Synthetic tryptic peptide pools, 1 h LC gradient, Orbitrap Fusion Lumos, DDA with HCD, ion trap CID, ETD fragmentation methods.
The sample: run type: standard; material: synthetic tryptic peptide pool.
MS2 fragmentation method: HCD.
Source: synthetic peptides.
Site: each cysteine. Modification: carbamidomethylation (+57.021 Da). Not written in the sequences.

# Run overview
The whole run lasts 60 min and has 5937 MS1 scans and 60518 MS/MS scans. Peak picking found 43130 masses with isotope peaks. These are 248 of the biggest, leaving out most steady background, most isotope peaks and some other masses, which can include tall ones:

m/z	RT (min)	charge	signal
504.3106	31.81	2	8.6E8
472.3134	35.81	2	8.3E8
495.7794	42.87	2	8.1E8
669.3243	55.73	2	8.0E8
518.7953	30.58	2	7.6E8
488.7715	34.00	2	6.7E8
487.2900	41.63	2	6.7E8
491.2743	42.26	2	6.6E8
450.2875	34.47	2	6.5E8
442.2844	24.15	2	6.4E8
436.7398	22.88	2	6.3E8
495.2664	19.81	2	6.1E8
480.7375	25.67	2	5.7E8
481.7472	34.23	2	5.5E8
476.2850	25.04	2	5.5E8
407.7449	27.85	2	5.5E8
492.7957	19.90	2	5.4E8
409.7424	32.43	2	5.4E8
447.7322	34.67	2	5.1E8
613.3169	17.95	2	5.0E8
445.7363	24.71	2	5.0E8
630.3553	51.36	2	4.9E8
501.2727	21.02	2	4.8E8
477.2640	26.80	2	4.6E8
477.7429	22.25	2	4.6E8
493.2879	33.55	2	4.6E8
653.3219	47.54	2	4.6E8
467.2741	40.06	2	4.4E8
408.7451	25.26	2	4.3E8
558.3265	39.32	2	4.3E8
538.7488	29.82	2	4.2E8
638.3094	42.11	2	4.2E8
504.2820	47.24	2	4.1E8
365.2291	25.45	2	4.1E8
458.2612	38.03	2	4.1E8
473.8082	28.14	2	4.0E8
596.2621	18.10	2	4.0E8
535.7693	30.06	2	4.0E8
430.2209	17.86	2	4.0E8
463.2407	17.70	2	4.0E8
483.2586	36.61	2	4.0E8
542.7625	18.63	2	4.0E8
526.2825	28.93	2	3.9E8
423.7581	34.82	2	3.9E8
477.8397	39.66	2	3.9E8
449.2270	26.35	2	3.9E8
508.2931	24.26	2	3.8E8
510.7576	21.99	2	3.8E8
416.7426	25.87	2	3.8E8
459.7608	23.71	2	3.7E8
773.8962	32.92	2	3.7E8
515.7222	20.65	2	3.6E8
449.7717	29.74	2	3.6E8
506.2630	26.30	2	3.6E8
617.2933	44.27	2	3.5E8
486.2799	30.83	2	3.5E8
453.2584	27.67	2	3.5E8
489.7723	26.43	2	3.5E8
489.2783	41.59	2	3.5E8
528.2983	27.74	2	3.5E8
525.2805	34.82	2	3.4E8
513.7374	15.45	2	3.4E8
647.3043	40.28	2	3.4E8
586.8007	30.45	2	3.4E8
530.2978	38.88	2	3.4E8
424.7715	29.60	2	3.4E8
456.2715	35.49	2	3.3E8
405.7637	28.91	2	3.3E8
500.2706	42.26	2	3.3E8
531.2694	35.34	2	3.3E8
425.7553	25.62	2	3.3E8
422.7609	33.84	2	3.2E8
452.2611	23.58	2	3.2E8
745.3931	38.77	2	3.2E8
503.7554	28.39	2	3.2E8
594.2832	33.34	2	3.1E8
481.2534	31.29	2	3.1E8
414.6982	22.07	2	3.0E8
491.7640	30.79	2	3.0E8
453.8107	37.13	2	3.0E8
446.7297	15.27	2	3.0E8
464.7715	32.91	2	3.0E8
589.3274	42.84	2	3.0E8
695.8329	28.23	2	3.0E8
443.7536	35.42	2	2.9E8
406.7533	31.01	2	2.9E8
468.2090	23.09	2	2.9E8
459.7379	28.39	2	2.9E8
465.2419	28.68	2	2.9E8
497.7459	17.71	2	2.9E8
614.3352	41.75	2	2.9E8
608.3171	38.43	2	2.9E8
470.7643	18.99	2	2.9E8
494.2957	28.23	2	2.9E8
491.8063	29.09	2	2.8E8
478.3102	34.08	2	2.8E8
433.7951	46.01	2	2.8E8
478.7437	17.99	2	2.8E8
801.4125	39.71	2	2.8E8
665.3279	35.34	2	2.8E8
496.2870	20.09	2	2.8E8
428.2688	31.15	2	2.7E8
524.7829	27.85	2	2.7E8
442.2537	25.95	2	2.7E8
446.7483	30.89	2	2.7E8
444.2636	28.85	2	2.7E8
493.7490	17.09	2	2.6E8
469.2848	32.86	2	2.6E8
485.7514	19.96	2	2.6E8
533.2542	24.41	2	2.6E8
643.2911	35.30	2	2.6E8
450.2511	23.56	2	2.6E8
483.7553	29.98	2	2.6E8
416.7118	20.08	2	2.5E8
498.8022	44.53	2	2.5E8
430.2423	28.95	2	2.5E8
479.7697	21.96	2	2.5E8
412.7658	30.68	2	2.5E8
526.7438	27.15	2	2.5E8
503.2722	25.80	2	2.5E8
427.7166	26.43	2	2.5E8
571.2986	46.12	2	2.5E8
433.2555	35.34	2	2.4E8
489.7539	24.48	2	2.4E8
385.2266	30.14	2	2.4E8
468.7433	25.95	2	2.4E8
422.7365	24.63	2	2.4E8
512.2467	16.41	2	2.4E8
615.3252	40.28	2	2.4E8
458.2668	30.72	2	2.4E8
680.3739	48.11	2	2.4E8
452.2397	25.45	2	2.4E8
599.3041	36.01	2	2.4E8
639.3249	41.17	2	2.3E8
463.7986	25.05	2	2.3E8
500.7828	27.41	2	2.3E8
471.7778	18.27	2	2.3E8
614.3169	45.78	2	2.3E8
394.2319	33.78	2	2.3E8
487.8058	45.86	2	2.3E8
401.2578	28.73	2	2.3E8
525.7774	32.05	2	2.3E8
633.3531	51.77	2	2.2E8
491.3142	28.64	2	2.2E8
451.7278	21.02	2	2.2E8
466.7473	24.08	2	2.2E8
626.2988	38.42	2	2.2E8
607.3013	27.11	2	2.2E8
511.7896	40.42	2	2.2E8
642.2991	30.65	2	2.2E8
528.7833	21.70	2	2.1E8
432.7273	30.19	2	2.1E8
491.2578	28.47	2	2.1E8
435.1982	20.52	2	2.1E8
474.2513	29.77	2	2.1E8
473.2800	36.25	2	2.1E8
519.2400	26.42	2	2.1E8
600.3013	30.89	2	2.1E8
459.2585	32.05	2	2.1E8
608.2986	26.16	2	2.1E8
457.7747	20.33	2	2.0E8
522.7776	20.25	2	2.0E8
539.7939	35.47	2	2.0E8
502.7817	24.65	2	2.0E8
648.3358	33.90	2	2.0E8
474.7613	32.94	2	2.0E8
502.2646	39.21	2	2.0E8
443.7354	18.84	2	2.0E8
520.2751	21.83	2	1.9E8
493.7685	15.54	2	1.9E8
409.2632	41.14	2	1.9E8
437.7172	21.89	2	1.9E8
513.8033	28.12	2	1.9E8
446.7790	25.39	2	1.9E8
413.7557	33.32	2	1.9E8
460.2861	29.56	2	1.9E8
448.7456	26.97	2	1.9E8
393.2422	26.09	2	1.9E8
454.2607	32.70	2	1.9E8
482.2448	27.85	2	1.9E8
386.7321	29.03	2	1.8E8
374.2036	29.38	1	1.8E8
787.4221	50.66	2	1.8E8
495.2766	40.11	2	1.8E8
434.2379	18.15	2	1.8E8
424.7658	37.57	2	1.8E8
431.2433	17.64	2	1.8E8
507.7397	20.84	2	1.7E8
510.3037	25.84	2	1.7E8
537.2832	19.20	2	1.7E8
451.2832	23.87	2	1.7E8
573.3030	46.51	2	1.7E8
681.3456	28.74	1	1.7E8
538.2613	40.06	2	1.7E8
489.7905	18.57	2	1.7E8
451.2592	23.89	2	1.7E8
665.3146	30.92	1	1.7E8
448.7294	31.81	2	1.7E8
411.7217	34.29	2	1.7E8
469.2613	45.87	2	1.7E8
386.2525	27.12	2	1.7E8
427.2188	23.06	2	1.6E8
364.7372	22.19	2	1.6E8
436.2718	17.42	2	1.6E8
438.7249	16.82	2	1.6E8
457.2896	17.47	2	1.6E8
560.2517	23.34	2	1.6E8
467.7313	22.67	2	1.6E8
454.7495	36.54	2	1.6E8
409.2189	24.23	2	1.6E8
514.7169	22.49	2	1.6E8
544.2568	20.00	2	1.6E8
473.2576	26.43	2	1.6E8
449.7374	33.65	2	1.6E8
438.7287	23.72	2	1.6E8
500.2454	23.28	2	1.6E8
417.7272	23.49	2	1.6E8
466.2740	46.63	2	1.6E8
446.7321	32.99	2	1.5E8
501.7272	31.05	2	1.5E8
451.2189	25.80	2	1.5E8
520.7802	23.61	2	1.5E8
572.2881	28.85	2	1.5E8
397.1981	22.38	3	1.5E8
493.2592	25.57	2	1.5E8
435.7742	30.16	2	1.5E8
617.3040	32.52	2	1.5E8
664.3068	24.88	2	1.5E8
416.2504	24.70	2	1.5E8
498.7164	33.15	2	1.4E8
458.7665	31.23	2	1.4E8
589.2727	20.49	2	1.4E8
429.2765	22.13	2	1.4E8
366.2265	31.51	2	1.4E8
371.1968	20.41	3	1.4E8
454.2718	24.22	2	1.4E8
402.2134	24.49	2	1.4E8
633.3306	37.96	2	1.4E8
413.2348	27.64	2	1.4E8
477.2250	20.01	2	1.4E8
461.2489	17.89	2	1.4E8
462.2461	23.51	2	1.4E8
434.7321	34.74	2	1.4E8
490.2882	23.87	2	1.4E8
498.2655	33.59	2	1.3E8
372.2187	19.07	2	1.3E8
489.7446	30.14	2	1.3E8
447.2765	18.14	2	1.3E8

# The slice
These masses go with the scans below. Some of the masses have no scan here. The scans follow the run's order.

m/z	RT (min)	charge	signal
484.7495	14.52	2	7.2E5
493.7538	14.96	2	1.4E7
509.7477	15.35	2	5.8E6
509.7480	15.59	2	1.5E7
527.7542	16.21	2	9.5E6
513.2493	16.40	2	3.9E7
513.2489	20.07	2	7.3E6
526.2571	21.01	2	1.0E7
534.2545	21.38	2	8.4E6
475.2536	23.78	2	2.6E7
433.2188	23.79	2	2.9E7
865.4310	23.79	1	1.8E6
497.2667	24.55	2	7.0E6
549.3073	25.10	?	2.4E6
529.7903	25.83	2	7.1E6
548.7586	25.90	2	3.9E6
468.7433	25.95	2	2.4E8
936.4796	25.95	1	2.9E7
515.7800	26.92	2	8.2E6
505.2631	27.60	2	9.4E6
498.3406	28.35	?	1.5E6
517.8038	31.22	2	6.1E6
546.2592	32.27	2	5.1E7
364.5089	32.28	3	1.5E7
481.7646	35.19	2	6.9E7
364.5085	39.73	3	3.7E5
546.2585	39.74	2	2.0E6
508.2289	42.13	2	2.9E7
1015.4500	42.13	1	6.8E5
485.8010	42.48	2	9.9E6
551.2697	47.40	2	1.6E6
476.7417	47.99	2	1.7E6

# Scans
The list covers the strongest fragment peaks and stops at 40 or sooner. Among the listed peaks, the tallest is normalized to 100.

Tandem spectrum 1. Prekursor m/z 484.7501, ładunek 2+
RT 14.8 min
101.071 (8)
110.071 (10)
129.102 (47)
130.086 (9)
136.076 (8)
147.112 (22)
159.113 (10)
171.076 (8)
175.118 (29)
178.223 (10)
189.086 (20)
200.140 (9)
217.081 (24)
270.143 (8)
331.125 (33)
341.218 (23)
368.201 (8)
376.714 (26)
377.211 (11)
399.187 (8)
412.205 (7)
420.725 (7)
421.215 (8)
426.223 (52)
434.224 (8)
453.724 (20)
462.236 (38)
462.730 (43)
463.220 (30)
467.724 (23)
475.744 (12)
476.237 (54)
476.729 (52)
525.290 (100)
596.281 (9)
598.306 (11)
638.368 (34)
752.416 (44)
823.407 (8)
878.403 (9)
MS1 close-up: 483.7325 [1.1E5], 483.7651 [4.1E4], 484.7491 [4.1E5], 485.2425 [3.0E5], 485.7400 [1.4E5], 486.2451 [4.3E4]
Marked peaks: 175.118 = y1 +R, 426.223 = y3 +NH, 525.290 = y4 +V, 638.368 = y5 +L, 752.416 = y6 +N, 376.714 = y6²⁺, 434.224 = y7²⁺ +D, 217.081 = b2 +TD, 331.125 = b3 +N, 368.201 = y6-NH3²⁺, 189.086 = a2, 475.744 = precursor-H2O²⁺, 476.237 = precursor-NH3²⁺, 110.071 = immonium H
First choice: TDNLVNHR
P(correct): 99%
Next best: -

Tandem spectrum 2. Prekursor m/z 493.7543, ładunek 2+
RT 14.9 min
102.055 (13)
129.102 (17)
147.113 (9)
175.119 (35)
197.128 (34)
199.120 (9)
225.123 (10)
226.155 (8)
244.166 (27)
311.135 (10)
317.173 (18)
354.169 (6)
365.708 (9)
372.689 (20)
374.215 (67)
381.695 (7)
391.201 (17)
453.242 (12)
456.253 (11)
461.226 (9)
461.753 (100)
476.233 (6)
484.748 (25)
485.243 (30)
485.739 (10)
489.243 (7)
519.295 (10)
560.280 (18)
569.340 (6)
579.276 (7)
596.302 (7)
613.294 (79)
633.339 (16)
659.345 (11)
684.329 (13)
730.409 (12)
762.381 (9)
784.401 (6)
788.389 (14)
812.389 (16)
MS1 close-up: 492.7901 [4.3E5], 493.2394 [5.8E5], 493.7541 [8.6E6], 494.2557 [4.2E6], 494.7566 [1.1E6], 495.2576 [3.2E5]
Marked peaks: 175.119 = y1 +R, 374.215 = y3 +AQ, 489.243 = y4 +D, 560.280 = y5 +A, 659.345 = y6 +V, 788.389 = y7 +E, 199.120 = b1 +[Acetyl]-R, 613.294 = b5, 684.329 = b6 +A, 812.389 = b7 +Q, 311.135 = b2-NH3, 484.748 = precursor-H2O²⁺, 485.243 = precursor-NH3²⁺, 102.055 = immonium E
First choice: [Acetyl]-REVADAQR
P(correct): 85%
Next best: other (prob. 15%)

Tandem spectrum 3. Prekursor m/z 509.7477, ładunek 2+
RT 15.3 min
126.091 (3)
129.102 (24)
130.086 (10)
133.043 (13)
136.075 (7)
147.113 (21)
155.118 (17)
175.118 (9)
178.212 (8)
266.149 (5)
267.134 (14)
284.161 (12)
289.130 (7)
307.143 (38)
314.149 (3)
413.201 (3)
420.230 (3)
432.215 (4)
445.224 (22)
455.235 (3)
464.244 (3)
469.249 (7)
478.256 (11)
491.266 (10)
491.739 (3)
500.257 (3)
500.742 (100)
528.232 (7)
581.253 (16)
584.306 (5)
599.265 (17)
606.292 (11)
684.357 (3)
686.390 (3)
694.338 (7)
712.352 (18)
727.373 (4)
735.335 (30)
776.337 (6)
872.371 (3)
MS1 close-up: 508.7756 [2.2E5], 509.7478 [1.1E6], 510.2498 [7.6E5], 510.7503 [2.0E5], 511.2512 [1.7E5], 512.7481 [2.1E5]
Marked peaks: 147.113 = y1 +K, 307.143 = y2 +C, 420.230 = y3 +I, 491.266 = y4 +A, 606.292 = y5 +D, 735.335 = y6 +E, 432.215 = y7²⁺ +K, 284.161 = b2 +[Delta:H(2)C(2)]-EK, 413.201 = b3 +E, 528.232 = b4 +D, 599.265 = b5 +A, 712.352 = b6 +I, 129.102 = y1-H2O, 130.086 = y1-NH3, 289.130 = y2-H2O, 266.149 = b2-H2O, 267.134 = b2-NH3, 581.253 = b5-H2O, 694.338 = b6-H2O, 684.357 = a6, 500.742 = precursor-H2O²⁺, 133.043 = immonium C(cam)
First choice: [Delta:H(2)C(2)]-EKEDAICK
P(correct): 85%
Next best: other (prob. 15%)

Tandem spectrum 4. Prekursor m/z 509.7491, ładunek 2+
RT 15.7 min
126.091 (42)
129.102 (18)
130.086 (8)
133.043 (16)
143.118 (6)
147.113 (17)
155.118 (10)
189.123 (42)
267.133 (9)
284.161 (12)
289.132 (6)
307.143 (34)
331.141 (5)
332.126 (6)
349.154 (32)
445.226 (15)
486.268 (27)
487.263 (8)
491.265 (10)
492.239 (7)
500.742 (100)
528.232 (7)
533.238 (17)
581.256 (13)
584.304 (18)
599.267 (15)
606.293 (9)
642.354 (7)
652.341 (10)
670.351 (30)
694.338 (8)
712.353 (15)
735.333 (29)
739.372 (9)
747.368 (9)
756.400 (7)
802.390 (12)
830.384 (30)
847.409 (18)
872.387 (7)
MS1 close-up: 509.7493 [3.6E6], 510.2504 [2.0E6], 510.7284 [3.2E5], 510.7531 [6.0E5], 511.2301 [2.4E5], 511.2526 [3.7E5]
Same precursor as scan 3 and at about the same time. Shared peaks include scan 3's b4, b5, b6, y1, y2, y4, y5 and y6.
Marked peaks: 147.113 = y1 +K, 307.143 = y2 +C, 491.265 = y4 +AI, 606.293 = y5 +D, 735.333 = y6 +E, 284.161 = b2 +[Delta:H(2)C(2)]-EK, 528.232 = b4 +ED, 599.267 = b5 +A, 712.353 = b6 +I, 872.387 = b7 +C, 129.102 = y1-H2O, 130.086 = y1-NH3, 289.132 = y2-H2O, 267.133 = b2-NH3, 581.256 = b5-H2O, 694.338 = b6-H2O, 500.742 = precursor-H2O²⁺, 133.043 = immonium C(cam)
First choice: [Delta:H(2)C(2)]-EKEDAICK
P(correct): 80%
Next best: other (prob. 20%)

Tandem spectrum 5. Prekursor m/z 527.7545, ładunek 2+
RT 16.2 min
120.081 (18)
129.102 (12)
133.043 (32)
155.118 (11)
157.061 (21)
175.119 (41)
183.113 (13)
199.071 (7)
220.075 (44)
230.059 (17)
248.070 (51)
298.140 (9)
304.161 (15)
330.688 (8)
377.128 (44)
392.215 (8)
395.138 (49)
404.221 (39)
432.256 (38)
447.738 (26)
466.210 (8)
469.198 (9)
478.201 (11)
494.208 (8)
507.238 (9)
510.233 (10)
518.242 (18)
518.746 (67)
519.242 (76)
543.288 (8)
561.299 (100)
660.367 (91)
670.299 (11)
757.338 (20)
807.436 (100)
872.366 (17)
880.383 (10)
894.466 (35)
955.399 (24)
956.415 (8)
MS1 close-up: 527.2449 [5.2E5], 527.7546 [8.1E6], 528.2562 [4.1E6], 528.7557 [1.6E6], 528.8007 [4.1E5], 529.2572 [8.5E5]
Marked peaks: 175.119 = y1 +R, 304.161 = y2 +E, 432.256 = y3 +K, 561.299 = y4 +E, 660.367 = y5 +V, 330.688 = y5²⁺, 807.436 = y6 +F, 404.221 = y6²⁺, 894.466 = y7 +S, 447.738 = y7²⁺, 248.070 = b2 +CS, 395.138 = b3 +F, 494.208 = b4 +V, 880.383 = b7 +EKE, 543.288 = y4-H2O, 230.059 = b2-H2O, 377.128 = b3-H2O, 133.043 = a1, 220.075 = a2, 466.210 = a4, 518.746 = precursor-H2O²⁺, 519.242 = precursor-NH3²⁺, 120.081 = immonium F
First choice: CSFVEKER
P(correct): 99%
Next best: -

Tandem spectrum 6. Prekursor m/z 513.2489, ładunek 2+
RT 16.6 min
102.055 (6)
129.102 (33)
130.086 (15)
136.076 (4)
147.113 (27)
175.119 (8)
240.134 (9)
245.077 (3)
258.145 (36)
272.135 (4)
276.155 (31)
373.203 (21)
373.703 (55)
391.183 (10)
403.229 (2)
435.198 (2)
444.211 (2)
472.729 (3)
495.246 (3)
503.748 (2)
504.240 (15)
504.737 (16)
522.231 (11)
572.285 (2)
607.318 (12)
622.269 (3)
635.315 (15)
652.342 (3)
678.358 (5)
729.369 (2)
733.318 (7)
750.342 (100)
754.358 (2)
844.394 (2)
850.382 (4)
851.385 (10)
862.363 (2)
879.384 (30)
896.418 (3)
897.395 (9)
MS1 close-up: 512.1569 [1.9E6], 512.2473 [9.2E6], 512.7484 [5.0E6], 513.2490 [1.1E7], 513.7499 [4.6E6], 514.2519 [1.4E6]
Marked peaks: 147.113 = y1 +K, 276.155 = y2 +E, 391.183 = y3 +D, 754.358 = y6 +YSI, 272.135 = b2 +RD, 435.198 = b3 +Y, 522.231 = b4 +S, 635.315 = b5 +I, 750.342 = b6 +D, 879.384 = b7 +E, 129.102 = y1-H2O, 130.086 = y1-NH3, 258.145 = y2-H2O, 851.385 = y7-H2O, 733.318 = b6-NH3, 862.363 = b7-NH3, 607.318 = a5, 504.240 = precursor-H2O²⁺, 504.737 = precursor-NH3²⁺, 245.077 = internal DE, 102.055 = immonium E, 136.076 = immonium Y
First choice: RDYSIDEK
P(correct): 98%
Next best: -

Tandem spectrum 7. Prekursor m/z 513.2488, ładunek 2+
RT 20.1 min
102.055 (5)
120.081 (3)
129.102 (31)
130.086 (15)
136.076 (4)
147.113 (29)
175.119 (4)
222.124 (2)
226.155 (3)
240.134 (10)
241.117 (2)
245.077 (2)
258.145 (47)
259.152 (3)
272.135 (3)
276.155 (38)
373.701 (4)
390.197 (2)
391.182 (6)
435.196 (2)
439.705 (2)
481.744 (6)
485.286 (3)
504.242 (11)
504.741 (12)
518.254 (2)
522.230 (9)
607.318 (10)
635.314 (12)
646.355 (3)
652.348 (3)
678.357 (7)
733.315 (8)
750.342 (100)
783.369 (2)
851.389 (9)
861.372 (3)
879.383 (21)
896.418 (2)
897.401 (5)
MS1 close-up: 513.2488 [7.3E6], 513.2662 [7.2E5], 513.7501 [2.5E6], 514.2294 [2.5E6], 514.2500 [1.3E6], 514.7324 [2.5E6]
Same precursor as scan 6, but 3 min later. Shared peaks include that scan's b3, b4, b5, b6, b7, y1, y2 and y3.
Marked peaks: 147.113 = y1 +K, 276.155 = y2 +E, 391.182 = y3 +D, 272.135 = b2 +RD, 435.196 = b3 +Y, 522.230 = b4 +S, 635.314 = b5 +I, 750.342 = b6 +D, 879.383 = b7 +E, 129.102 = y1-H2O, 130.086 = y1-NH3, 258.145 = y2-H2O, 733.315 = b6-NH3, 861.372 = b7-H2O, 607.318 = a5, 851.389 = a7, 504.242 = precursor-H2O²⁺, 245.077 = internal DE, 102.055 = immonium E, 136.076 = immonium Y, 504.741 = precursor-H2O²⁺ M+1
First choice: RDYSIDEK
P(correct): 98%
Next best: -

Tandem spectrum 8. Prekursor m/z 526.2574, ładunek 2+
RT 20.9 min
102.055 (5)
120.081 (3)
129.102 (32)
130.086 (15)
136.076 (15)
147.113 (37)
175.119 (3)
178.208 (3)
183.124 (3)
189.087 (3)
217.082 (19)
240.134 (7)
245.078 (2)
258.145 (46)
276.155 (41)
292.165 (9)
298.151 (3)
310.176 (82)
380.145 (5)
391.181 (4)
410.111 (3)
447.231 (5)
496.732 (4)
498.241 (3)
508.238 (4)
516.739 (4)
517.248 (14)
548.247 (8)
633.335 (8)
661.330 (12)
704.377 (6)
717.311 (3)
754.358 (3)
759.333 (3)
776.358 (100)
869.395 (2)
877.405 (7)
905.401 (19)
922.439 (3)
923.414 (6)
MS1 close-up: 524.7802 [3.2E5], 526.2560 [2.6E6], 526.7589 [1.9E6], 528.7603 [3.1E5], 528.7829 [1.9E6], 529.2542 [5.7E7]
Compared with scan 6, this peptide measures about 26.02 Da heavier. Recurring here: that scan's y1, y2, y3 and y6. Moved by the same mass: scan 6's b2 to 298.151, b4 to 548.247, b5 to 661.330, b6 to 776.358, b7 to 905.401.
Marked peaks: 147.113 = y1 +K, 276.155 = y2 +E, 391.181 = y3 +D, 754.358 = y6 +YSI, 869.395 = y7 +D, 183.124 = b1 +[Delta:H(2)C(2)]-R, 298.151 = b2 +D, 548.247 = b4 +YS, 661.330 = b5 +I, 776.358 = b6 +D, 905.401 = b7 +E, 129.102 = y1-H2O, 130.086 = y1-NH3, 258.145 = y2-H2O, 759.333 = b6-NH3, 633.335 = a5, 877.405 = a7, 517.248 = precursor-H2O²⁺, 217.082 = internal DE-CO, 245.078 = internal DE, 102.055 = immonium E, 136.076 = immonium Y
First choice: [Delta:H(2)C(2)]-RDYSIDEK
P(correct): 85%
Next best: other (prob. 15%)

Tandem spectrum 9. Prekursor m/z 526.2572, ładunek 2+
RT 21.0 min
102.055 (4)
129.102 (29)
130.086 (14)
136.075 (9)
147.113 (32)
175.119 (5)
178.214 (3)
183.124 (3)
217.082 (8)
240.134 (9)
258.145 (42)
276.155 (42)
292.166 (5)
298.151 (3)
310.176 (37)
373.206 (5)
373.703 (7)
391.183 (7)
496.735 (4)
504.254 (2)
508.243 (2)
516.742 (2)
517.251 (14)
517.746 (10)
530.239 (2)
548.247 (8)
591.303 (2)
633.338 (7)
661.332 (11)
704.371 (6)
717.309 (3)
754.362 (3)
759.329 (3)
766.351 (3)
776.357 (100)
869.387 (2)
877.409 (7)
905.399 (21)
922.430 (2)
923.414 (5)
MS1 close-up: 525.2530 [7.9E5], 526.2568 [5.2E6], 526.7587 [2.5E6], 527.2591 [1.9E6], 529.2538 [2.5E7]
The same precursor as scan 8 and at about the same time. Recurring here: scan 8's b5, b6, b7, y1, y2, y3, y6 and y7.
Marked peaks: 147.113 = y1 +K, 276.155 = y2 +E, 391.183 = y3 +D, 591.303 = y5 +SI, 754.362 = y6 +Y, 869.387 = y7 +D, 183.124 = b1 +[Delta:H(2)C(2)]-R, 298.151 = b2 +D, 548.247 = b4 +YS, 661.332 = b5 +I, 776.357 = b6 +D, 905.399 = b7 +E, 129.102 = y1-H2O, 130.086 = y1-NH3, 258.145 = y2-H2O, 530.239 = b4-H2O, 759.329 = b6-NH3, 633.338 = a5, 877.409 = a7, 517.251 = precursor-H2O²⁺, 517.746 = precursor-NH3²⁺, 102.055 = immonium E, 136.075 = immonium Y
First choice: [Delta:H(2)C(2)]-RDYSIDEK
P(correct): 90%
Next best: -

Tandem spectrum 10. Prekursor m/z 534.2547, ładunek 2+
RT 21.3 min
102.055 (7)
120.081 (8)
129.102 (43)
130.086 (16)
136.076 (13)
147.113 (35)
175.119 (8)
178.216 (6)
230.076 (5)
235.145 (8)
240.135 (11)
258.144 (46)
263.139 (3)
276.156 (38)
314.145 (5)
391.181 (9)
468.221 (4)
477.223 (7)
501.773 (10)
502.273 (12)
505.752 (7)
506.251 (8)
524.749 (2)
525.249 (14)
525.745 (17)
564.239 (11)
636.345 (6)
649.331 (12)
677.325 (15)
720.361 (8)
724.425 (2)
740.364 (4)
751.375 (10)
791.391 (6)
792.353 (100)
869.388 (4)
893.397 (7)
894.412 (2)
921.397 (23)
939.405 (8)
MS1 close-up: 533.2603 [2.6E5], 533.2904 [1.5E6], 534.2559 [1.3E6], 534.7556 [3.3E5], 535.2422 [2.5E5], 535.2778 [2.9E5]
Relative to scan 6, the neutral mass is about 42.01 Da heavier. Shared peaks include scan 6's y1, y2 and y3. Shifted by that mass: scan 6's b2 to 314.145, b4 to 564.239, b5 to 677.325, b6 to 792.353, b7 to 921.397.
Marked peaks: 147.113 = y1 +K, 276.156 = y2 +E, 391.181 = y3 +D, 869.388 = y7, 314.145 = b2 +[Acetyl]-RD, 564.239 = b4 +YS, 677.325 = b5 +I, 792.353 = b6 +D, 921.397 = b7 +E, 129.102 = y1-H2O, 130.086 = y1-NH3, 258.144 = y2-H2O, 649.331 = a5, 893.397 = a7, 525.249 = precursor-H2O²⁺, 525.745 = precursor-NH3²⁺, 102.055 = immonium E, 136.076 = immonium Y
First choice: [Acetyl]-RDYSIDEK
P(correct): 85%
Next best: other (prob. 15%)

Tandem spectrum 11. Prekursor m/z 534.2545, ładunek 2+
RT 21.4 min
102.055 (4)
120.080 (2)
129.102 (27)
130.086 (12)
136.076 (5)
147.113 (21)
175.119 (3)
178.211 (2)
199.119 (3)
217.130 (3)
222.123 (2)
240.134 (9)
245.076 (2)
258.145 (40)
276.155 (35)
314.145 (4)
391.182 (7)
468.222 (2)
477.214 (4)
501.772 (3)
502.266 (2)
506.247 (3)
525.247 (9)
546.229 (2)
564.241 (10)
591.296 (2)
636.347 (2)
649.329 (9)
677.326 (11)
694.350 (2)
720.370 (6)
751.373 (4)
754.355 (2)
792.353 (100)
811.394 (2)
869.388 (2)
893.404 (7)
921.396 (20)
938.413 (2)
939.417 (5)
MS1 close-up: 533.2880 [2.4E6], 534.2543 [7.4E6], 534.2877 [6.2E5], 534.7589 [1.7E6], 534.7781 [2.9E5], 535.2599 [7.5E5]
The same precursor as scan 10 and at about the same time. Recurring here: that scan's b4, b5, b6, b7, y1, y2, y3 and y7.
Marked peaks: 147.113 = y1 +K, 276.155 = y2 +E, 391.182 = y3 +D, 591.296 = y5 +SI, 754.355 = y6 +Y, 869.388 = y7 +D, 199.119 = b1 +[Acetyl]-R, 314.145 = b2 +D, 477.214 = b3 +Y, 564.241 = b4 +S, 677.326 = b5 +I, 792.353 = b6 +D, 921.396 = b7 +E, 129.102 = y1-H2O, 130.086 = y1-NH3, 258.145 = y2-H2O, 546.229 = b4-H2O, 649.329 = a5, 893.404 = a7, 525.247 = precursor-H2O²⁺, 245.076 = internal DE, 102.055 = immonium E, 136.076 = immonium Y
First choice: [Acetyl]-RDYSIDEK
P(correct): 85%
Next best: other (prob. 15%)

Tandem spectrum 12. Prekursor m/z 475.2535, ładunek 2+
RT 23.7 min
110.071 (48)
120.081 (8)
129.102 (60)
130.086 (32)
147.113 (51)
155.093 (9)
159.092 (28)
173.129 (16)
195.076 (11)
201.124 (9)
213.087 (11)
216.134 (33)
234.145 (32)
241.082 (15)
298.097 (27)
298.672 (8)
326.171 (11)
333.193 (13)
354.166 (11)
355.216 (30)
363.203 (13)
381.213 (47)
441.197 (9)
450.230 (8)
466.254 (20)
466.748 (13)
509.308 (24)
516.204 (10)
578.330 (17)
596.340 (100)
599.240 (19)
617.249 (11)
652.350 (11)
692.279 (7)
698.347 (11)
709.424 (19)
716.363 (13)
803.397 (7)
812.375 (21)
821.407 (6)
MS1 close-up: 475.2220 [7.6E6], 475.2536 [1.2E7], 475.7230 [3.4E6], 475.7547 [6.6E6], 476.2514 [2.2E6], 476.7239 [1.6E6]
Marked peaks: 147.113 = y1 +K, 234.145 = y2 +S, 381.213 = y3 +F, 509.308 = y4 +K, 596.340 = y5 +S, 298.672 = y5²⁺, 709.424 = y6 +I, 355.216 = y6²⁺, 241.082 = b2 +EE[Dehydrated], 354.166 = b3 +I, 441.197 = b4 +S, 716.363 = b6 +KF, 803.397 = b7 +S, 129.102 = y1-H2O, 130.086 = y1-NH3, 216.134 = y2-H2O, 363.203 = y3-H2O, 578.330 = y5-H2O, 698.347 = b6-H2O, 213.087 = a2, 326.171 = a3, 173.129 = internal IS-CO, 201.124 = internal IS, 120.081 = immonium F
First choice: EE[Dehydrated]ISKFSK
P(correct): 45%
Next best: E[Dehydrated]EISKFSK (prob. 45%)
These differ only in where the modification sits.

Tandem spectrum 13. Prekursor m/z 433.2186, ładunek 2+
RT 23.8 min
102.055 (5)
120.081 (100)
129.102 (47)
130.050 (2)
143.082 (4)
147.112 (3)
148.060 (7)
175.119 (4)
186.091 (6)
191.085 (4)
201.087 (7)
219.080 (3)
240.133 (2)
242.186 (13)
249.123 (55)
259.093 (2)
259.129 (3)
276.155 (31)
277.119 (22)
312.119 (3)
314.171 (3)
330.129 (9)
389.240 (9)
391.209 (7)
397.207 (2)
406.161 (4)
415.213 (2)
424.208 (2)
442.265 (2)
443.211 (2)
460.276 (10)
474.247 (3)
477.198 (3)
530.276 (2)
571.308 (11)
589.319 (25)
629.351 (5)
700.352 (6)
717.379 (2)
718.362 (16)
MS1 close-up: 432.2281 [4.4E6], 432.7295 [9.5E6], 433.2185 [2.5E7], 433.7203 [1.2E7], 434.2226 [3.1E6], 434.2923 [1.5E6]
Marked peaks: 147.112 = y1 +K, 389.240 = y3 +EL, 460.276 = y4 +A, 589.319 = y5 +E, 130.050 = b1 +[Acetyl]-S, 277.119 = b2 +F, 406.161 = b3 +E, 477.198 = b4 +A, 129.102 = y1-H2O, 242.186 = y2-H2O, 442.265 = y4-H2O, 571.308 = y5-H2O, 102.055 = a1, 249.123 = a2, 201.087 = internal EA, 312.119 = internal EAE-H2O, 314.171 = internal AEL, 330.129 = internal EAE, 443.211 = internal EAEL, 120.081 = immonium F
First choice: [Acetyl]-SFEAELK
P(correct): 85%
Next best: other (prob. 15%)

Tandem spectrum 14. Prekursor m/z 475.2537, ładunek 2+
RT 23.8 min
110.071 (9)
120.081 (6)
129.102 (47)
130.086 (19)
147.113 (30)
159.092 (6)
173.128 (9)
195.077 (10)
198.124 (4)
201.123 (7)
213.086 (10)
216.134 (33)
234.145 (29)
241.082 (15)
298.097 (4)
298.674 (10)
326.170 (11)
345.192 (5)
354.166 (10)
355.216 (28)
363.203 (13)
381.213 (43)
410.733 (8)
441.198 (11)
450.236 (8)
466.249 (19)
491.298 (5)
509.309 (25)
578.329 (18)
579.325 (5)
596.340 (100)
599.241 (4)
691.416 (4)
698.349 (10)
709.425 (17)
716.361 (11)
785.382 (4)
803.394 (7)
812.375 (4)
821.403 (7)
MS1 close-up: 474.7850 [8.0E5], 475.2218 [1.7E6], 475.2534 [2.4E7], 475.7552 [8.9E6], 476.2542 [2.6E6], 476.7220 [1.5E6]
Marked peaks: 147.113 = y1 +K, 234.145 = y2 +S, 381.213 = y3 +F, 509.309 = y4 +K, 596.340 = y5 +S, 298.674 = y5²⁺, 709.425 = y6 +I, 355.216 = y6²⁺, 410.733 = y7²⁺ +E[Dehydrated], 241.082 = b2 +EE[Dehydrated], 354.166 = b3 +I, 441.198 = b4 +S, 716.361 = b6 +KF, 803.394 = b7 +S, 129.102 = y1-H2O, 130.086 = y1-NH3, 216.134 = y2-H2O, 363.203 = y3-H2O, 491.298 = y4-H2O, 578.329 = y5-H2O, 691.416 = y6-H2O, 698.349 = b6-H2O, 785.382 = b7-H2O, 213.086 = a2, 326.170 = a3, 466.249 = precursor-H2O²⁺, 173.128 = internal IS-CO, 201.123 = internal IS, 450.236 = internal SKFS, 120.081 = immonium F
First choice: EE[Dehydrated]ISKFSK
P(correct): 70%
Next best: E[Dehydrated]EISKFSK (prob. 15%)
These differ only in where the modification sits.

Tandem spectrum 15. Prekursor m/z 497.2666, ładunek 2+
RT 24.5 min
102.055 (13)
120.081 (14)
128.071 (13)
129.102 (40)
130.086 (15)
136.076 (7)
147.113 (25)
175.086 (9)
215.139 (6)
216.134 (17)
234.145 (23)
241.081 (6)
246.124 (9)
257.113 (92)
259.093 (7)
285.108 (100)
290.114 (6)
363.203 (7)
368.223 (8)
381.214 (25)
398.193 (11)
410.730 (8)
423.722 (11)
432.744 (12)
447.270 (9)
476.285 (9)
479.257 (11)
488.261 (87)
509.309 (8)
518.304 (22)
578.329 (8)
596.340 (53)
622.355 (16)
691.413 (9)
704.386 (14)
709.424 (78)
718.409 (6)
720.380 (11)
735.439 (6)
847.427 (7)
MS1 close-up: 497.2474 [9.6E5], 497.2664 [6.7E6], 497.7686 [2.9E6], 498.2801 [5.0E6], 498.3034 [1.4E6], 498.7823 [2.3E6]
Marked peaks: none made
First choice: none found

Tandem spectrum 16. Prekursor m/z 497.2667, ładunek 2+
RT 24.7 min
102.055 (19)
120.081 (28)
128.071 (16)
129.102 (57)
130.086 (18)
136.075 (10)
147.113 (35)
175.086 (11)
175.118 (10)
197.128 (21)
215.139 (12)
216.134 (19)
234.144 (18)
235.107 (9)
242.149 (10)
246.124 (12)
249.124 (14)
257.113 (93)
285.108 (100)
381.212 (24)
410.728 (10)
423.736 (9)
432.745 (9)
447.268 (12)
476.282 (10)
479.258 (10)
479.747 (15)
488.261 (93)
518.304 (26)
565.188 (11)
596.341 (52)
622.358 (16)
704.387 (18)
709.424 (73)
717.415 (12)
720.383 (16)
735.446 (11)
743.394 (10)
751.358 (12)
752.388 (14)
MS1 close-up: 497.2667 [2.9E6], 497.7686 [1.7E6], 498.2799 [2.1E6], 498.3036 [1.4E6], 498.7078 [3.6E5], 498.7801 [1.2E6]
Marked peaks: 147.113 = y1 +K, 234.144 = y2 +S, 381.212 = y3 +F, 596.341 = y5 +SK, 709.424 = y6 +I, 285.108 = b2 +[Delta:H(2)C(2)]-EE, 129.102 = y1-H2O, 130.086 = y1-NH3, 216.134 = y2-H2O, 410.728 = y7-H2O²⁺, 128.071 = a1, 257.113 = a2, 488.261 = precursor-H2O²⁺, 235.107 = internal FS, 102.055 = immonium E, 120.081 = immonium F
First choice: [Delta:H(2)C(2)]-EEISKFSK
P(correct): 75%
Next best: other (prob. 25%)

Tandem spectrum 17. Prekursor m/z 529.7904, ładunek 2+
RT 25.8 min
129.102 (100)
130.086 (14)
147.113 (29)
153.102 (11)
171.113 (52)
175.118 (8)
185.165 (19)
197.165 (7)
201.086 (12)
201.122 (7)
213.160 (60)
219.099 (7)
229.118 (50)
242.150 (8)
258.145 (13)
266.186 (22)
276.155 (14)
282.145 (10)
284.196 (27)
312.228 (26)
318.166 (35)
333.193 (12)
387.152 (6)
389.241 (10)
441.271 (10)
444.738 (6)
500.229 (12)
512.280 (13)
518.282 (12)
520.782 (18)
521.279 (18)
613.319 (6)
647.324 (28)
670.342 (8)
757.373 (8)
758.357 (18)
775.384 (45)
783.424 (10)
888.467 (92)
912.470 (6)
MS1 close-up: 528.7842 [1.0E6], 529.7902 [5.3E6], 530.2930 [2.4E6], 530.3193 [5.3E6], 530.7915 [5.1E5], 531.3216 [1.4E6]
Marked peaks: 147.113 = y1 +K, 276.155 = y2 +E, 389.241 = y3 +I, 518.282 = y4 +E, 647.324 = y5 +E, 775.384 = y6 +Q, 888.467 = y7 +L, 444.738 = y7²⁺, 171.113 = b1 +[Acetyl]-K, 284.196 = b2 +L, 670.342 = b5 +QEE, 783.424 = b6 +I, 912.470 = b7 +E, 129.102 = y1-H2O, 130.086 = y1-NH3, 258.145 = y2-H2O, 757.373 = y6-H2O, 758.357 = y6-NH3, 266.186 = b2-H2O, 520.782 = precursor-H2O²⁺, 521.279 = precursor-NH3²⁺, 242.150 = internal LQ, 387.152 = internal QEE
First choice: [Acetyl]-KLQEEIEK
P(correct): 45%
Next best: [Acetyl]-KIQEEIEK (prob. 45%)
Mass alone cannot separate the I and L versions.

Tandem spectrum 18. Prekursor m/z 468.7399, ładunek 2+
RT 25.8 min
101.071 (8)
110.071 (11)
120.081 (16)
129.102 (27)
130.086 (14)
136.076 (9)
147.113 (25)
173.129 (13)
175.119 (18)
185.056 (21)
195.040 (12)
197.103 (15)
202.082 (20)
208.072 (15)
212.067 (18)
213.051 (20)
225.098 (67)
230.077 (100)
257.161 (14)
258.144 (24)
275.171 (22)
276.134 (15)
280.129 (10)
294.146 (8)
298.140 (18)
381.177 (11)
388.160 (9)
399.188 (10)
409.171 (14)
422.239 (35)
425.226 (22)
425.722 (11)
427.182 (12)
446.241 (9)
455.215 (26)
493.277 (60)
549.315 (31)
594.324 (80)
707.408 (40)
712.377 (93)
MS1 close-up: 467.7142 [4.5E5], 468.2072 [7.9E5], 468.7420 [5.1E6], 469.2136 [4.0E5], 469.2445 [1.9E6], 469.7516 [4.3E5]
Marked peaks: 147.113 = y1 +K, 275.171 = y2 +Q, 422.239 = y3 +F, 493.277 = y4 +A, 594.324 = y5 +T, 707.408 = y6 +L, 230.077 = b2 +DN, 129.102 = y1-H2O, 130.086 = y1-NH3, 257.161 = y2-H2O, 258.144 = y2-NH3, 212.067 = b2-H2O, 213.051 = b2-NH3, 427.182 = b4-NH3, 202.082 = a2, 276.134 = internal FQ, 101.071 = immonium Q, 120.081 = immonium F
First choice: DNLTAFQK
P(correct): 90%
Next best: -

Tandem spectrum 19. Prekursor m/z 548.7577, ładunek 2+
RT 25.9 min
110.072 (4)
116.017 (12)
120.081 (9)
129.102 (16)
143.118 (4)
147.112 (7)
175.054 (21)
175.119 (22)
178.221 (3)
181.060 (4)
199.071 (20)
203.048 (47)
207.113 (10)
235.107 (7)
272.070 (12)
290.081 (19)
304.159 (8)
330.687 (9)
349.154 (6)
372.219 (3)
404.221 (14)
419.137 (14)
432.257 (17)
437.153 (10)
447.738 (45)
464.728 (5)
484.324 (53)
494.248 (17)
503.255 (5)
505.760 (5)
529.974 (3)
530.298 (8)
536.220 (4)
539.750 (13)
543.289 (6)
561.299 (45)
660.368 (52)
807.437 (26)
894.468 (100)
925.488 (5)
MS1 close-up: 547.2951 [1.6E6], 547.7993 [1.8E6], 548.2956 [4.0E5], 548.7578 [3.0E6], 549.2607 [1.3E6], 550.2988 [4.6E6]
Compared with scan 5, the neutral mass is about 42.01 Da heavier. The peaks in common include scan 5's y3, y4, y5, y5²⁺, y6, y6²⁺, y7 and y7²⁺. Shifted by that mass: scan 5's b2 to 290.081, b3 to 437.153, b4 to 536.220.
Marked peaks: 175.119 = y1 +R, 304.159 = y2 +E, 432.257 = y3 +K, 561.299 = y4 +E, 660.368 = y5 +V, 330.687 = y5²⁺, 807.437 = y6 +F, 404.221 = y6²⁺, 894.468 = y7 +S, 447.738 = y7²⁺, 203.048 = b1 +[Acetyl]-C, 290.081 = b2 +S, 437.153 = b3 +F, 536.220 = b4 +V, 543.289 = y4-H2O, 272.070 = b2-H2O, 419.137 = b3-H2O, 175.054 = a1, 539.750 = precursor-H2O²⁺, 207.113 = internal SF-CO, 235.107 = internal SF, 120.081 = immonium F
First choice: [Acetyl]-CSFVEKER
P(correct): 90%
Next best: -

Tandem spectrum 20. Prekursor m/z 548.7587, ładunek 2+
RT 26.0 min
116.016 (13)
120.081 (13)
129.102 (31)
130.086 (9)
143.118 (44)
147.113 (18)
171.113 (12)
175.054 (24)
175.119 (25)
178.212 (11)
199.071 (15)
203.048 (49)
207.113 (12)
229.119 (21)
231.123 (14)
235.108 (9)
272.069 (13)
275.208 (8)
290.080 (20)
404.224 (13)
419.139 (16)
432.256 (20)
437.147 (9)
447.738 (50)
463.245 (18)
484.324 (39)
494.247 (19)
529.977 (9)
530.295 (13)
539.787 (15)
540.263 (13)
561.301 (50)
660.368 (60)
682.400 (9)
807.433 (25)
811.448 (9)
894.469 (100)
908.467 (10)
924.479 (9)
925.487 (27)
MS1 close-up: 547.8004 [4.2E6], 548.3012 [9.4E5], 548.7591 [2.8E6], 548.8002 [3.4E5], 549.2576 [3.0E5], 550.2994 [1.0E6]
The same precursor as scan 19 and at about the same time. Recurring here: scan 19's y1, y3, y4, y5, y6, y6²⁺, y7 and y7²⁺.
Marked peaks: 175.119 = y1 +R, 432.256 = y3 +KE, 561.301 = y4 +E, 660.368 = y5 +V, 807.433 = y6 +F, 404.224 = y6²⁺, 894.469 = y7 +S, 447.738 = y7²⁺, 203.048 = b1 +[Acetyl]-C, 290.080 = b2 +S, 437.147 = b3 +F, 272.069 = b2-H2O, 419.139 = b3-H2O, 175.054 = a1, 207.113 = internal SF-CO, 229.119 = internal VE, 235.108 = internal SF, 120.081 = immonium F
First choice: [Acetyl]-CSFVEKER
P(correct): 90%
Next best: -

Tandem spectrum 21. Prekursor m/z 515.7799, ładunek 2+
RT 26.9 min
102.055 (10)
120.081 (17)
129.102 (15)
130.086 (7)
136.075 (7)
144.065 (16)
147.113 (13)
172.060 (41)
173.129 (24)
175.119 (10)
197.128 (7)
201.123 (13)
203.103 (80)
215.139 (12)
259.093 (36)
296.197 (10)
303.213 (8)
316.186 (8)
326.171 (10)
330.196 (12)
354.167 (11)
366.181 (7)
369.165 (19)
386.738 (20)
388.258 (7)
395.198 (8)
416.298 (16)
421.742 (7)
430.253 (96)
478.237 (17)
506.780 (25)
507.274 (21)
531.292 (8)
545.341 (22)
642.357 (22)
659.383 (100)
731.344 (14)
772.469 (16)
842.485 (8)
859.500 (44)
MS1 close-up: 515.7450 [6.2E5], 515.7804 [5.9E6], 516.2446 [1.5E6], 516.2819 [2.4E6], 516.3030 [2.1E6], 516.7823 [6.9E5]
Marked peaks: 147.113 = y1 +K, 303.213 = y2 +R, 416.298 = y3 +L, 545.341 = y4 +E, 659.383 = y5 +N, 330.196 = y5²⁺, 772.469 = y6 +L, 386.738 = y6²⁺, 859.500 = y7 +S, 430.253 = y7²⁺, 172.060 = b1 +[Acetyl]-E, 259.093 = b2 +S, 129.102 = y1-H2O, 130.086 = y1-NH3, 642.357 = y5-NH3, 421.742 = y7-NH3²⁺, 354.167 = b3-H2O, 144.065 = a1, 506.780 = precursor-H2O²⁺, 173.129 = internal SL-CO, 201.123 = internal SL, 102.055 = immonium E
First choice: [Acetyl]-ESLNELRK
P(correct): 90%
Next best: -

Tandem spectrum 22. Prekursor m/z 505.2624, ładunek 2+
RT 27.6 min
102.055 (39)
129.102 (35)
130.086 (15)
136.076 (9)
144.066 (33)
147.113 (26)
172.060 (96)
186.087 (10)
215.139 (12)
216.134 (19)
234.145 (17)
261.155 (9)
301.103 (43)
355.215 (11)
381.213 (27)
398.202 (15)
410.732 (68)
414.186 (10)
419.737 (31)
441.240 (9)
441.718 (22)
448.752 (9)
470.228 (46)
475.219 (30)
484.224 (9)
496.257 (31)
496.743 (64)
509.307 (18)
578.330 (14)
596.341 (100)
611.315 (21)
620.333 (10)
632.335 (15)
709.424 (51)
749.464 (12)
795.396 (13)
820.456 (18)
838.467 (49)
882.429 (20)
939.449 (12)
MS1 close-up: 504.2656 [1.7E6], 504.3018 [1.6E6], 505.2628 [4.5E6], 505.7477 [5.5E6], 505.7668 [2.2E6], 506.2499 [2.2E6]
Marked peaks: 147.113 = y1 +K, 234.145 = y2 +S, 381.213 = y3 +F, 509.307 = y4 +K, 596.341 = y5 +S, 709.424 = y6 +I, 355.215 = y6²⁺, 838.467 = y7 +E, 419.737 = y7²⁺, 172.060 = b1 +[Acetyl]-E, 301.103 = b2 +E, 414.186 = b3 +I, 129.102 = y1-H2O, 130.086 = y1-NH3, 216.134 = y2-H2O, 578.330 = y5-H2O, 820.456 = y7-H2O, 410.732 = y7-H2O²⁺, 144.066 = a1, 496.257 = precursor-H2O²⁺, 102.055 = immonium E
First choice: [Acetyl]-EEISKFSK
P(correct): 90%
Next best: -

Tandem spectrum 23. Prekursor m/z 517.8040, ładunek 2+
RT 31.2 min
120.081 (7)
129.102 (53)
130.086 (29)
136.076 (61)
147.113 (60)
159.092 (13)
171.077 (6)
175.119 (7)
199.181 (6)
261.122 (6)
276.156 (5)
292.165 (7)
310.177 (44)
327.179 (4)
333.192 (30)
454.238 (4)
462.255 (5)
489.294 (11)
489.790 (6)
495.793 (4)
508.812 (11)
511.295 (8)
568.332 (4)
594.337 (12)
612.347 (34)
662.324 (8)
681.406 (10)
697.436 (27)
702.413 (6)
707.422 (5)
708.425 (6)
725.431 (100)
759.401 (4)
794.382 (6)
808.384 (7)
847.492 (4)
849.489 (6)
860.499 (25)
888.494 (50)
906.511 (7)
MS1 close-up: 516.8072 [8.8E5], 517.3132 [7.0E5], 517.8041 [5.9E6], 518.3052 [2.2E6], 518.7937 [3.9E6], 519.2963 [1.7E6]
Marked peaks: 147.113 = y1 +K, 310.177 = y2 +Y, 708.425 = y6, 171.077 = b1 +[Acetyl]-Q, 327.179 = b2 +R, 511.295 = b4 +LA, 612.347 = b5 +T, 725.431 = b6 +L, 888.494 = b7 +Y, 129.102 = y1-H2O, 130.086 = y1-NH3, 292.165 = y2-H2O, 594.337 = b5-H2O, 707.422 = b6-H2O, 697.436 = a6, 860.499 = a7, 136.076 = immonium Y
First choice: [Acetyl]-QRLATLYK
P(correct): 90%
Next best: -

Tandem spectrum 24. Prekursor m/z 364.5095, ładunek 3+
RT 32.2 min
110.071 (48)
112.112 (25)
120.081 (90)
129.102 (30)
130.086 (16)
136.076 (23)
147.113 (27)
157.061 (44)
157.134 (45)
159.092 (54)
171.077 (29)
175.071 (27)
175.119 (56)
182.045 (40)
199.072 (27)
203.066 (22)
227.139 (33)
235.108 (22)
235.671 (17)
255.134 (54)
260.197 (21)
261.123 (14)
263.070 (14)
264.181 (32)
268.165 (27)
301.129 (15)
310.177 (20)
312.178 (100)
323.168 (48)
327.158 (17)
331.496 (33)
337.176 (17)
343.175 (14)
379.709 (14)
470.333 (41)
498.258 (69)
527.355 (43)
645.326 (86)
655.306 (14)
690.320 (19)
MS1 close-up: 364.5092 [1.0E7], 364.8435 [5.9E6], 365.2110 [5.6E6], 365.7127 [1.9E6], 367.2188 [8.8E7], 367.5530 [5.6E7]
Marked peaks: 175.119 = y1 +R, 312.178 = y2 +H, 498.258 = y3 +W, 645.326 = y4 +F, 323.168 = y4²⁺, 379.709 = y5²⁺ +I, 263.070 = b2 +DM[Oxidation], 199.072 = b2-CH4SO, 343.175 = precursor-CH4SO³⁺, 110.071 = immonium H, 120.081 = immonium F, 159.092 = immonium W
First choice: DM[Oxidation]AIFWHR
P(correct): 99%
Next best: -

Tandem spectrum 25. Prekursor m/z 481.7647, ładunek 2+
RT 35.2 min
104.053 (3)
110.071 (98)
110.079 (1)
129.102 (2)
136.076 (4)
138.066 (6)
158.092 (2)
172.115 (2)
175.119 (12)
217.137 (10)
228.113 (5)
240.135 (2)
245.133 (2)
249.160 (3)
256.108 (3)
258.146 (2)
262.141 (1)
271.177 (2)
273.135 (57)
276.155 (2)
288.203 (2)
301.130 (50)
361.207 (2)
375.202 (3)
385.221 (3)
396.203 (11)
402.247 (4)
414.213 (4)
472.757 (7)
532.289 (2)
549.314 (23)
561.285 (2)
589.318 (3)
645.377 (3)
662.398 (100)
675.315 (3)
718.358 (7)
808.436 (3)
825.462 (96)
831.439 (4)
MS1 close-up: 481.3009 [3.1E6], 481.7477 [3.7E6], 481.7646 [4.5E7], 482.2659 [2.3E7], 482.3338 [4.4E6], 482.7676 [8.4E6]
Marked peaks: 175.119 = y1 +R, 288.203 = y2 +L, 402.247 = y3 +N, 549.314 = y4 +F, 662.398 = y5 +L, 825.462 = y6 +Y, 301.130 = b2 +HY, 414.213 = b3 +L, 561.285 = b4 +F, 158.092 = y1-NH3, 271.177 = y2-NH3, 385.221 = y3-NH3, 532.289 = y4-NH3, 645.377 = y5-NH3, 808.436 = y6-NH3, 396.203 = b3-H2O, 273.135 = a2, 472.757 = precursor-H2O²⁺, 375.202 = internal LFN, 110.071 = immonium H, 136.076 = immonium Y
First choice: HYLFNLR
P(correct): 50%
Next best: HYIFNLR (prob. 50%)
Mass alone cannot separate the I and L versions.

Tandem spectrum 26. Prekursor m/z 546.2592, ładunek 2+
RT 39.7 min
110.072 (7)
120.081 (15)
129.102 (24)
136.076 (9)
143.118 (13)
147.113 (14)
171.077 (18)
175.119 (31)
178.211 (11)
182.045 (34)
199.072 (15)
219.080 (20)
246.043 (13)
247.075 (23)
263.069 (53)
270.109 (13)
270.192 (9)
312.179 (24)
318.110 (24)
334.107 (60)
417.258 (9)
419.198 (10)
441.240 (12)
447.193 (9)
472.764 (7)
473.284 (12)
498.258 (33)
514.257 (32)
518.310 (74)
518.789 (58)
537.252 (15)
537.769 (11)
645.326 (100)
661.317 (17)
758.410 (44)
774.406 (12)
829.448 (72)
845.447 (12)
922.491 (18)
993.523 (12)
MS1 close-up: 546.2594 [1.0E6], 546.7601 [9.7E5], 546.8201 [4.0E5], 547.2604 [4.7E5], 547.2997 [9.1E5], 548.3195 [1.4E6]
The same neutral mass as scan 24, at another charge, but 8 min later. The peaks in common include scan 24's b2, y1, y2, y3 and y4.
Marked peaks: 175.119 = y1 +R, 312.179 = y2 +H, 498.258 = y3 +W, 645.326 = y4 +F, 758.410 = y5 +I, 829.448 = y6 +A, 263.069 = b2 +DM[Oxidation], 334.107 = b3 +A, 447.193 = b4 +I, 199.072 = b2-CH4SO, 270.109 = b3-CH4SO, 419.198 = a4, 514.257 = precursor-CH4SO²⁺, 537.252 = precursor-H2O²⁺, 219.080 = internal M[Oxidation]A, 110.072 = immonium H, 120.081 = immonium F
First choice: DM[Oxidation]AIFWHR
P(correct): 99%
Next best: -

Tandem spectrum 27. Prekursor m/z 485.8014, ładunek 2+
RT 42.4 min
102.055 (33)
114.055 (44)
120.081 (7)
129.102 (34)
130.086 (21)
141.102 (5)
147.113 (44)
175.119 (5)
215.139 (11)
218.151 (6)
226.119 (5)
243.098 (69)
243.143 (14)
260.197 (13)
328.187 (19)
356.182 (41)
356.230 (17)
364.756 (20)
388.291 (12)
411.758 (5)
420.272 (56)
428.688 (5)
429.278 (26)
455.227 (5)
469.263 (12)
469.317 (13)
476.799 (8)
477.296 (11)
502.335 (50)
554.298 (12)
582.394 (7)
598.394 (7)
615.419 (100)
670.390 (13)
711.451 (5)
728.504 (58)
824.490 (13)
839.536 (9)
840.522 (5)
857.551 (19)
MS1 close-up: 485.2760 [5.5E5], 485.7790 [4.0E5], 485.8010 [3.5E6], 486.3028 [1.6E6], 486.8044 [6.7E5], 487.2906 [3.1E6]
Marked peaks: 147.113 = y1 +K, 260.197 = y2 +I, 388.291 = y3 +K, 502.335 = y4 +N, 615.419 = y5 +L, 728.504 = y6 +L, 364.756 = y6²⁺, 857.551 = y7 +E, 429.278 = y7²⁺, 114.055 = b1 +[Acetyl]-A, 243.098 = b2 +E, 356.182 = b3 +L, 469.263 = b4 +L, 824.490 = b7 +NKI, 129.102 = y1-H2O, 130.086 = y1-NH3, 598.394 = y5-NH3, 839.536 = y7-H2O, 840.522 = y7-NH3, 420.272 = y7-H2O²⁺, 328.187 = a3, 476.799 = precursor-H2O²⁺, 243.143 = internal NK, 356.230 = internal LNK, 469.317 = internal LLNK, 102.055 = immonium E
First choice: [Acetyl]-AELLNKIK
P(correct): 85%
Next best: other (prob. 15%)

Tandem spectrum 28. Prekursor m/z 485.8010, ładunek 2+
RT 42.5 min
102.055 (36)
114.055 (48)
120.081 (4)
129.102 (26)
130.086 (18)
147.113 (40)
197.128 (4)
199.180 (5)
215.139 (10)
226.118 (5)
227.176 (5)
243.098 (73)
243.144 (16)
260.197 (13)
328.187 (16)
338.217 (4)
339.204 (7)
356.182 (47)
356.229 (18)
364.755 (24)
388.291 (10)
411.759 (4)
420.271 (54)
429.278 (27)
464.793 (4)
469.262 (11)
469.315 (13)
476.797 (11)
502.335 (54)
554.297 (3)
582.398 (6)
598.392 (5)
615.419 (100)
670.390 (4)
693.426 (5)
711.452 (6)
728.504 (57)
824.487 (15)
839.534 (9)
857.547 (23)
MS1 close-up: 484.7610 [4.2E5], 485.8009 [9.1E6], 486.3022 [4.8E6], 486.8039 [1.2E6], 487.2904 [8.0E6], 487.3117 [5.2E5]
The same precursor as scan 27 and at about the same time. Recurring here: scan 27's y2, y3, y4, y5, y6, y6²⁺, y7 and y7²⁺.
Marked peaks: 147.113 = y1 +K, 260.197 = y2 +I, 388.291 = y3 +K, 502.335 = y4 +N, 615.419 = y5 +L, 728.504 = y6 +L, 364.755 = y6²⁺, 857.547 = y7 +E, 429.278 = y7²⁺, 114.055 = b1 +[Acetyl]-A, 243.098 = b2 +E, 356.182 = b3 +L, 469.262 = b4 +L, 824.487 = b7 +NKI, 129.102 = y1-H2O, 130.086 = y1-NH3, 598.392 = y5-NH3, 839.534 = y7-H2O, 420.271 = y7-H2O²⁺, 328.187 = a3, 476.797 = precursor-H2O²⁺, 199.180 = internal LL-CO, 227.176 = internal LL, 243.144 = internal NK, 356.229 = internal LNK, 469.315 = internal LLNK, 102.055 = immonium E
First choice: [Acetyl]-AELLNKIK
P(correct): 85%
Next best: other (prob. 15%)

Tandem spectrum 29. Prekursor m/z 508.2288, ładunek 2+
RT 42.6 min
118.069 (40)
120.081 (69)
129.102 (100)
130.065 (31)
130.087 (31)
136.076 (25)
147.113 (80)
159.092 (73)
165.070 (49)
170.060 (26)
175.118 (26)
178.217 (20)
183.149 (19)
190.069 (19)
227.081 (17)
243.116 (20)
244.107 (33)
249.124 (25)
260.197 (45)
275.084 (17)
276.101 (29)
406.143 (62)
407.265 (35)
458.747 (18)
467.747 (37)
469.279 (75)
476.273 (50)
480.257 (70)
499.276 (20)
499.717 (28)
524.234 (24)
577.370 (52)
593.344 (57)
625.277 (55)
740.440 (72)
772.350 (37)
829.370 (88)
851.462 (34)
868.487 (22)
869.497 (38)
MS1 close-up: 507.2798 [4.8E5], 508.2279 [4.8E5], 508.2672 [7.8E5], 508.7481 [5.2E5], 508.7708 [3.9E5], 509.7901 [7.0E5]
Marked peaks: 175.118 = y1 +R, 524.234 = y4 +MMS, 625.277 = y5 +T, 772.350 = y6 +F, 829.370 = y7 +G, 244.107 = b2 +WG, 499.717 = precursor-NH3²⁺, 120.081 = immonium F, 159.092 = immonium W
First choice: WGFTMMSR
P(correct): 99%
Next best: -

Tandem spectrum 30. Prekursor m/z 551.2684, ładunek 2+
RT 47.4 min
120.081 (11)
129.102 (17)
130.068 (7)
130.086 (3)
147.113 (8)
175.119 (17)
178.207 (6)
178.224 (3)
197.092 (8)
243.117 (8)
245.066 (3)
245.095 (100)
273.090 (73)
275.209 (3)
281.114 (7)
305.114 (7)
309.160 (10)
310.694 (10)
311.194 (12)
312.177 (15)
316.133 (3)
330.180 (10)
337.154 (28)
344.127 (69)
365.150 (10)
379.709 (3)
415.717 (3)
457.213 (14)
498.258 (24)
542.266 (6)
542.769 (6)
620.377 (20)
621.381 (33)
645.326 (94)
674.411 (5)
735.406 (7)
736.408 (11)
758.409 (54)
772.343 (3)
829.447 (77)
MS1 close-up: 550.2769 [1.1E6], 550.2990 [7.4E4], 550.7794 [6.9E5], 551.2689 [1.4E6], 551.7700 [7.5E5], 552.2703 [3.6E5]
Against scan 24, the neutral mass is about 10.02 Da heavier. The peaks in common include that scan's y1, y2, y3, y4 and y5²⁺. Moved by the same mass: scan 24's b2 to 273.090.
Marked peaks: 175.119 = y1 +R, 312.177 = y2 +H, 498.258 = y3 +W, 645.326 = y4 +F, 758.409 = y5 +I, 379.709 = y5²⁺, 829.447 = y6 +A, 273.090 = b2 +[Delta:H(2)C(2)]-DM, 344.127 = b3 +A, 457.213 = b4 +I, 772.343 = b6-H2O, 245.095 = a2, 316.133 = a3, 542.266 = precursor-H2O²⁺, 120.081 = immonium F, 542.769 = precursor-H2O²⁺ M+1
First choice: [Delta:H(2)C(2)]-DMAIFWHR
P(correct): 85%
Next best: other (prob. 15%)

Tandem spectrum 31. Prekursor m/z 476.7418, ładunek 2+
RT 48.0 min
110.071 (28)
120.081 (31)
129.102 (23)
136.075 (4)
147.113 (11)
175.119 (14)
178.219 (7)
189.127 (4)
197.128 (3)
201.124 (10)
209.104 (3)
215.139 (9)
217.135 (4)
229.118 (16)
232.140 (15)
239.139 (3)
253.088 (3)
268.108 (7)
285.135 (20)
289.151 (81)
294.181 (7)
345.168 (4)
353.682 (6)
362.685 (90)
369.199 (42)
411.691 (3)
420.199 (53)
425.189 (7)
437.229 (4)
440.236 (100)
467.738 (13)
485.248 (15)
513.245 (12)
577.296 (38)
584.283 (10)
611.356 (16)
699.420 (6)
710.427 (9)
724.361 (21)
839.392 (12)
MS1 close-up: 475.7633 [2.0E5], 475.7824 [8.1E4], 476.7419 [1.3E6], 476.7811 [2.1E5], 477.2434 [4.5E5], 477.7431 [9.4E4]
Marked peaks: 175.119 = y1 +R, 232.140 = y2 +G, 369.199 = y3 +H, 440.236 = y4 +A, 577.296 = y5 +H, 289.151 = y5²⁺, 724.361 = y6 +F, 362.685 = y6²⁺, 839.392 = y7 +D, 420.199 = y7²⁺, 229.118 = b2 +LD, 513.245 = b4 +FH, 584.283 = b5 +A, 201.124 = a2, 485.248 = a4, 467.738 = precursor-H2O²⁺, 209.104 = internal HA, 285.135 = internal FH, 110.071 = immonium H, 120.081 = immonium F
First choice: LDFHAHGR
P(correct): 99%
Next best: -

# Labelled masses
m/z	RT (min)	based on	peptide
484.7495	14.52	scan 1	TDNLVNHR
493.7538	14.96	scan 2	[Acetyl]-REVADAQR
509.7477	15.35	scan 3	[Delta:H(2)C(2)]-EKEDAICK
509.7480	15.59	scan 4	[Delta:H(2)C(2)]-EKEDAICK (uncertain)
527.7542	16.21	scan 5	CSFVEKER
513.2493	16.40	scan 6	RDYSIDEK
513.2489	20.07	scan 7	RDYSIDEK
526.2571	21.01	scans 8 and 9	[Delta:H(2)C(2)]-RDYSIDEK
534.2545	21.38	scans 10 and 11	[Acetyl]-RDYSIDEK
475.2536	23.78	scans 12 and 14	EE[Dehydrated]ISKFSK (site uncertain)
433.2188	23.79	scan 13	[Acetyl]-SFEAELK
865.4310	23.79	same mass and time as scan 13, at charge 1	[Acetyl]-SFEAELK
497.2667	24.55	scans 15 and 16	[Delta:H(2)C(2)]-EEISKFSK (uncertain)
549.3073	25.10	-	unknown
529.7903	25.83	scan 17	[Acetyl]-KLQEEIEK (I or L uncertain)
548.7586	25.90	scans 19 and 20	[Acetyl]-CSFVEKER
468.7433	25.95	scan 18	DNLTAFQK
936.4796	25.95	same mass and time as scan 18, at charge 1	DNLTAFQK
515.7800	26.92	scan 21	[Acetyl]-ESLNELRK
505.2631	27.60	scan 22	[Acetyl]-EEISKFSK
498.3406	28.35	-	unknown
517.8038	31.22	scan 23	[Acetyl]-QRLATLYK
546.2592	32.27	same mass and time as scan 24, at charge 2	DM[Oxidation]AIFWHR
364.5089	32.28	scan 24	DM[Oxidation]AIFWHR
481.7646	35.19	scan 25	HYLFNLR (I or L uncertain)
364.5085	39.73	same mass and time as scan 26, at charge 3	DM[Oxidation]AIFWHR
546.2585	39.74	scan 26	DM[Oxidation]AIFWHR
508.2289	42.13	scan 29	WGFTMMSR
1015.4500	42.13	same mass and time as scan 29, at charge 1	WGFTMMSR
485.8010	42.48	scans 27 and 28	[Acetyl]-AELLNKIK
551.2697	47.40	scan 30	[Delta:H(2)C(2)]-DMAIFWHR
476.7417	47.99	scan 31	LDFHAHGR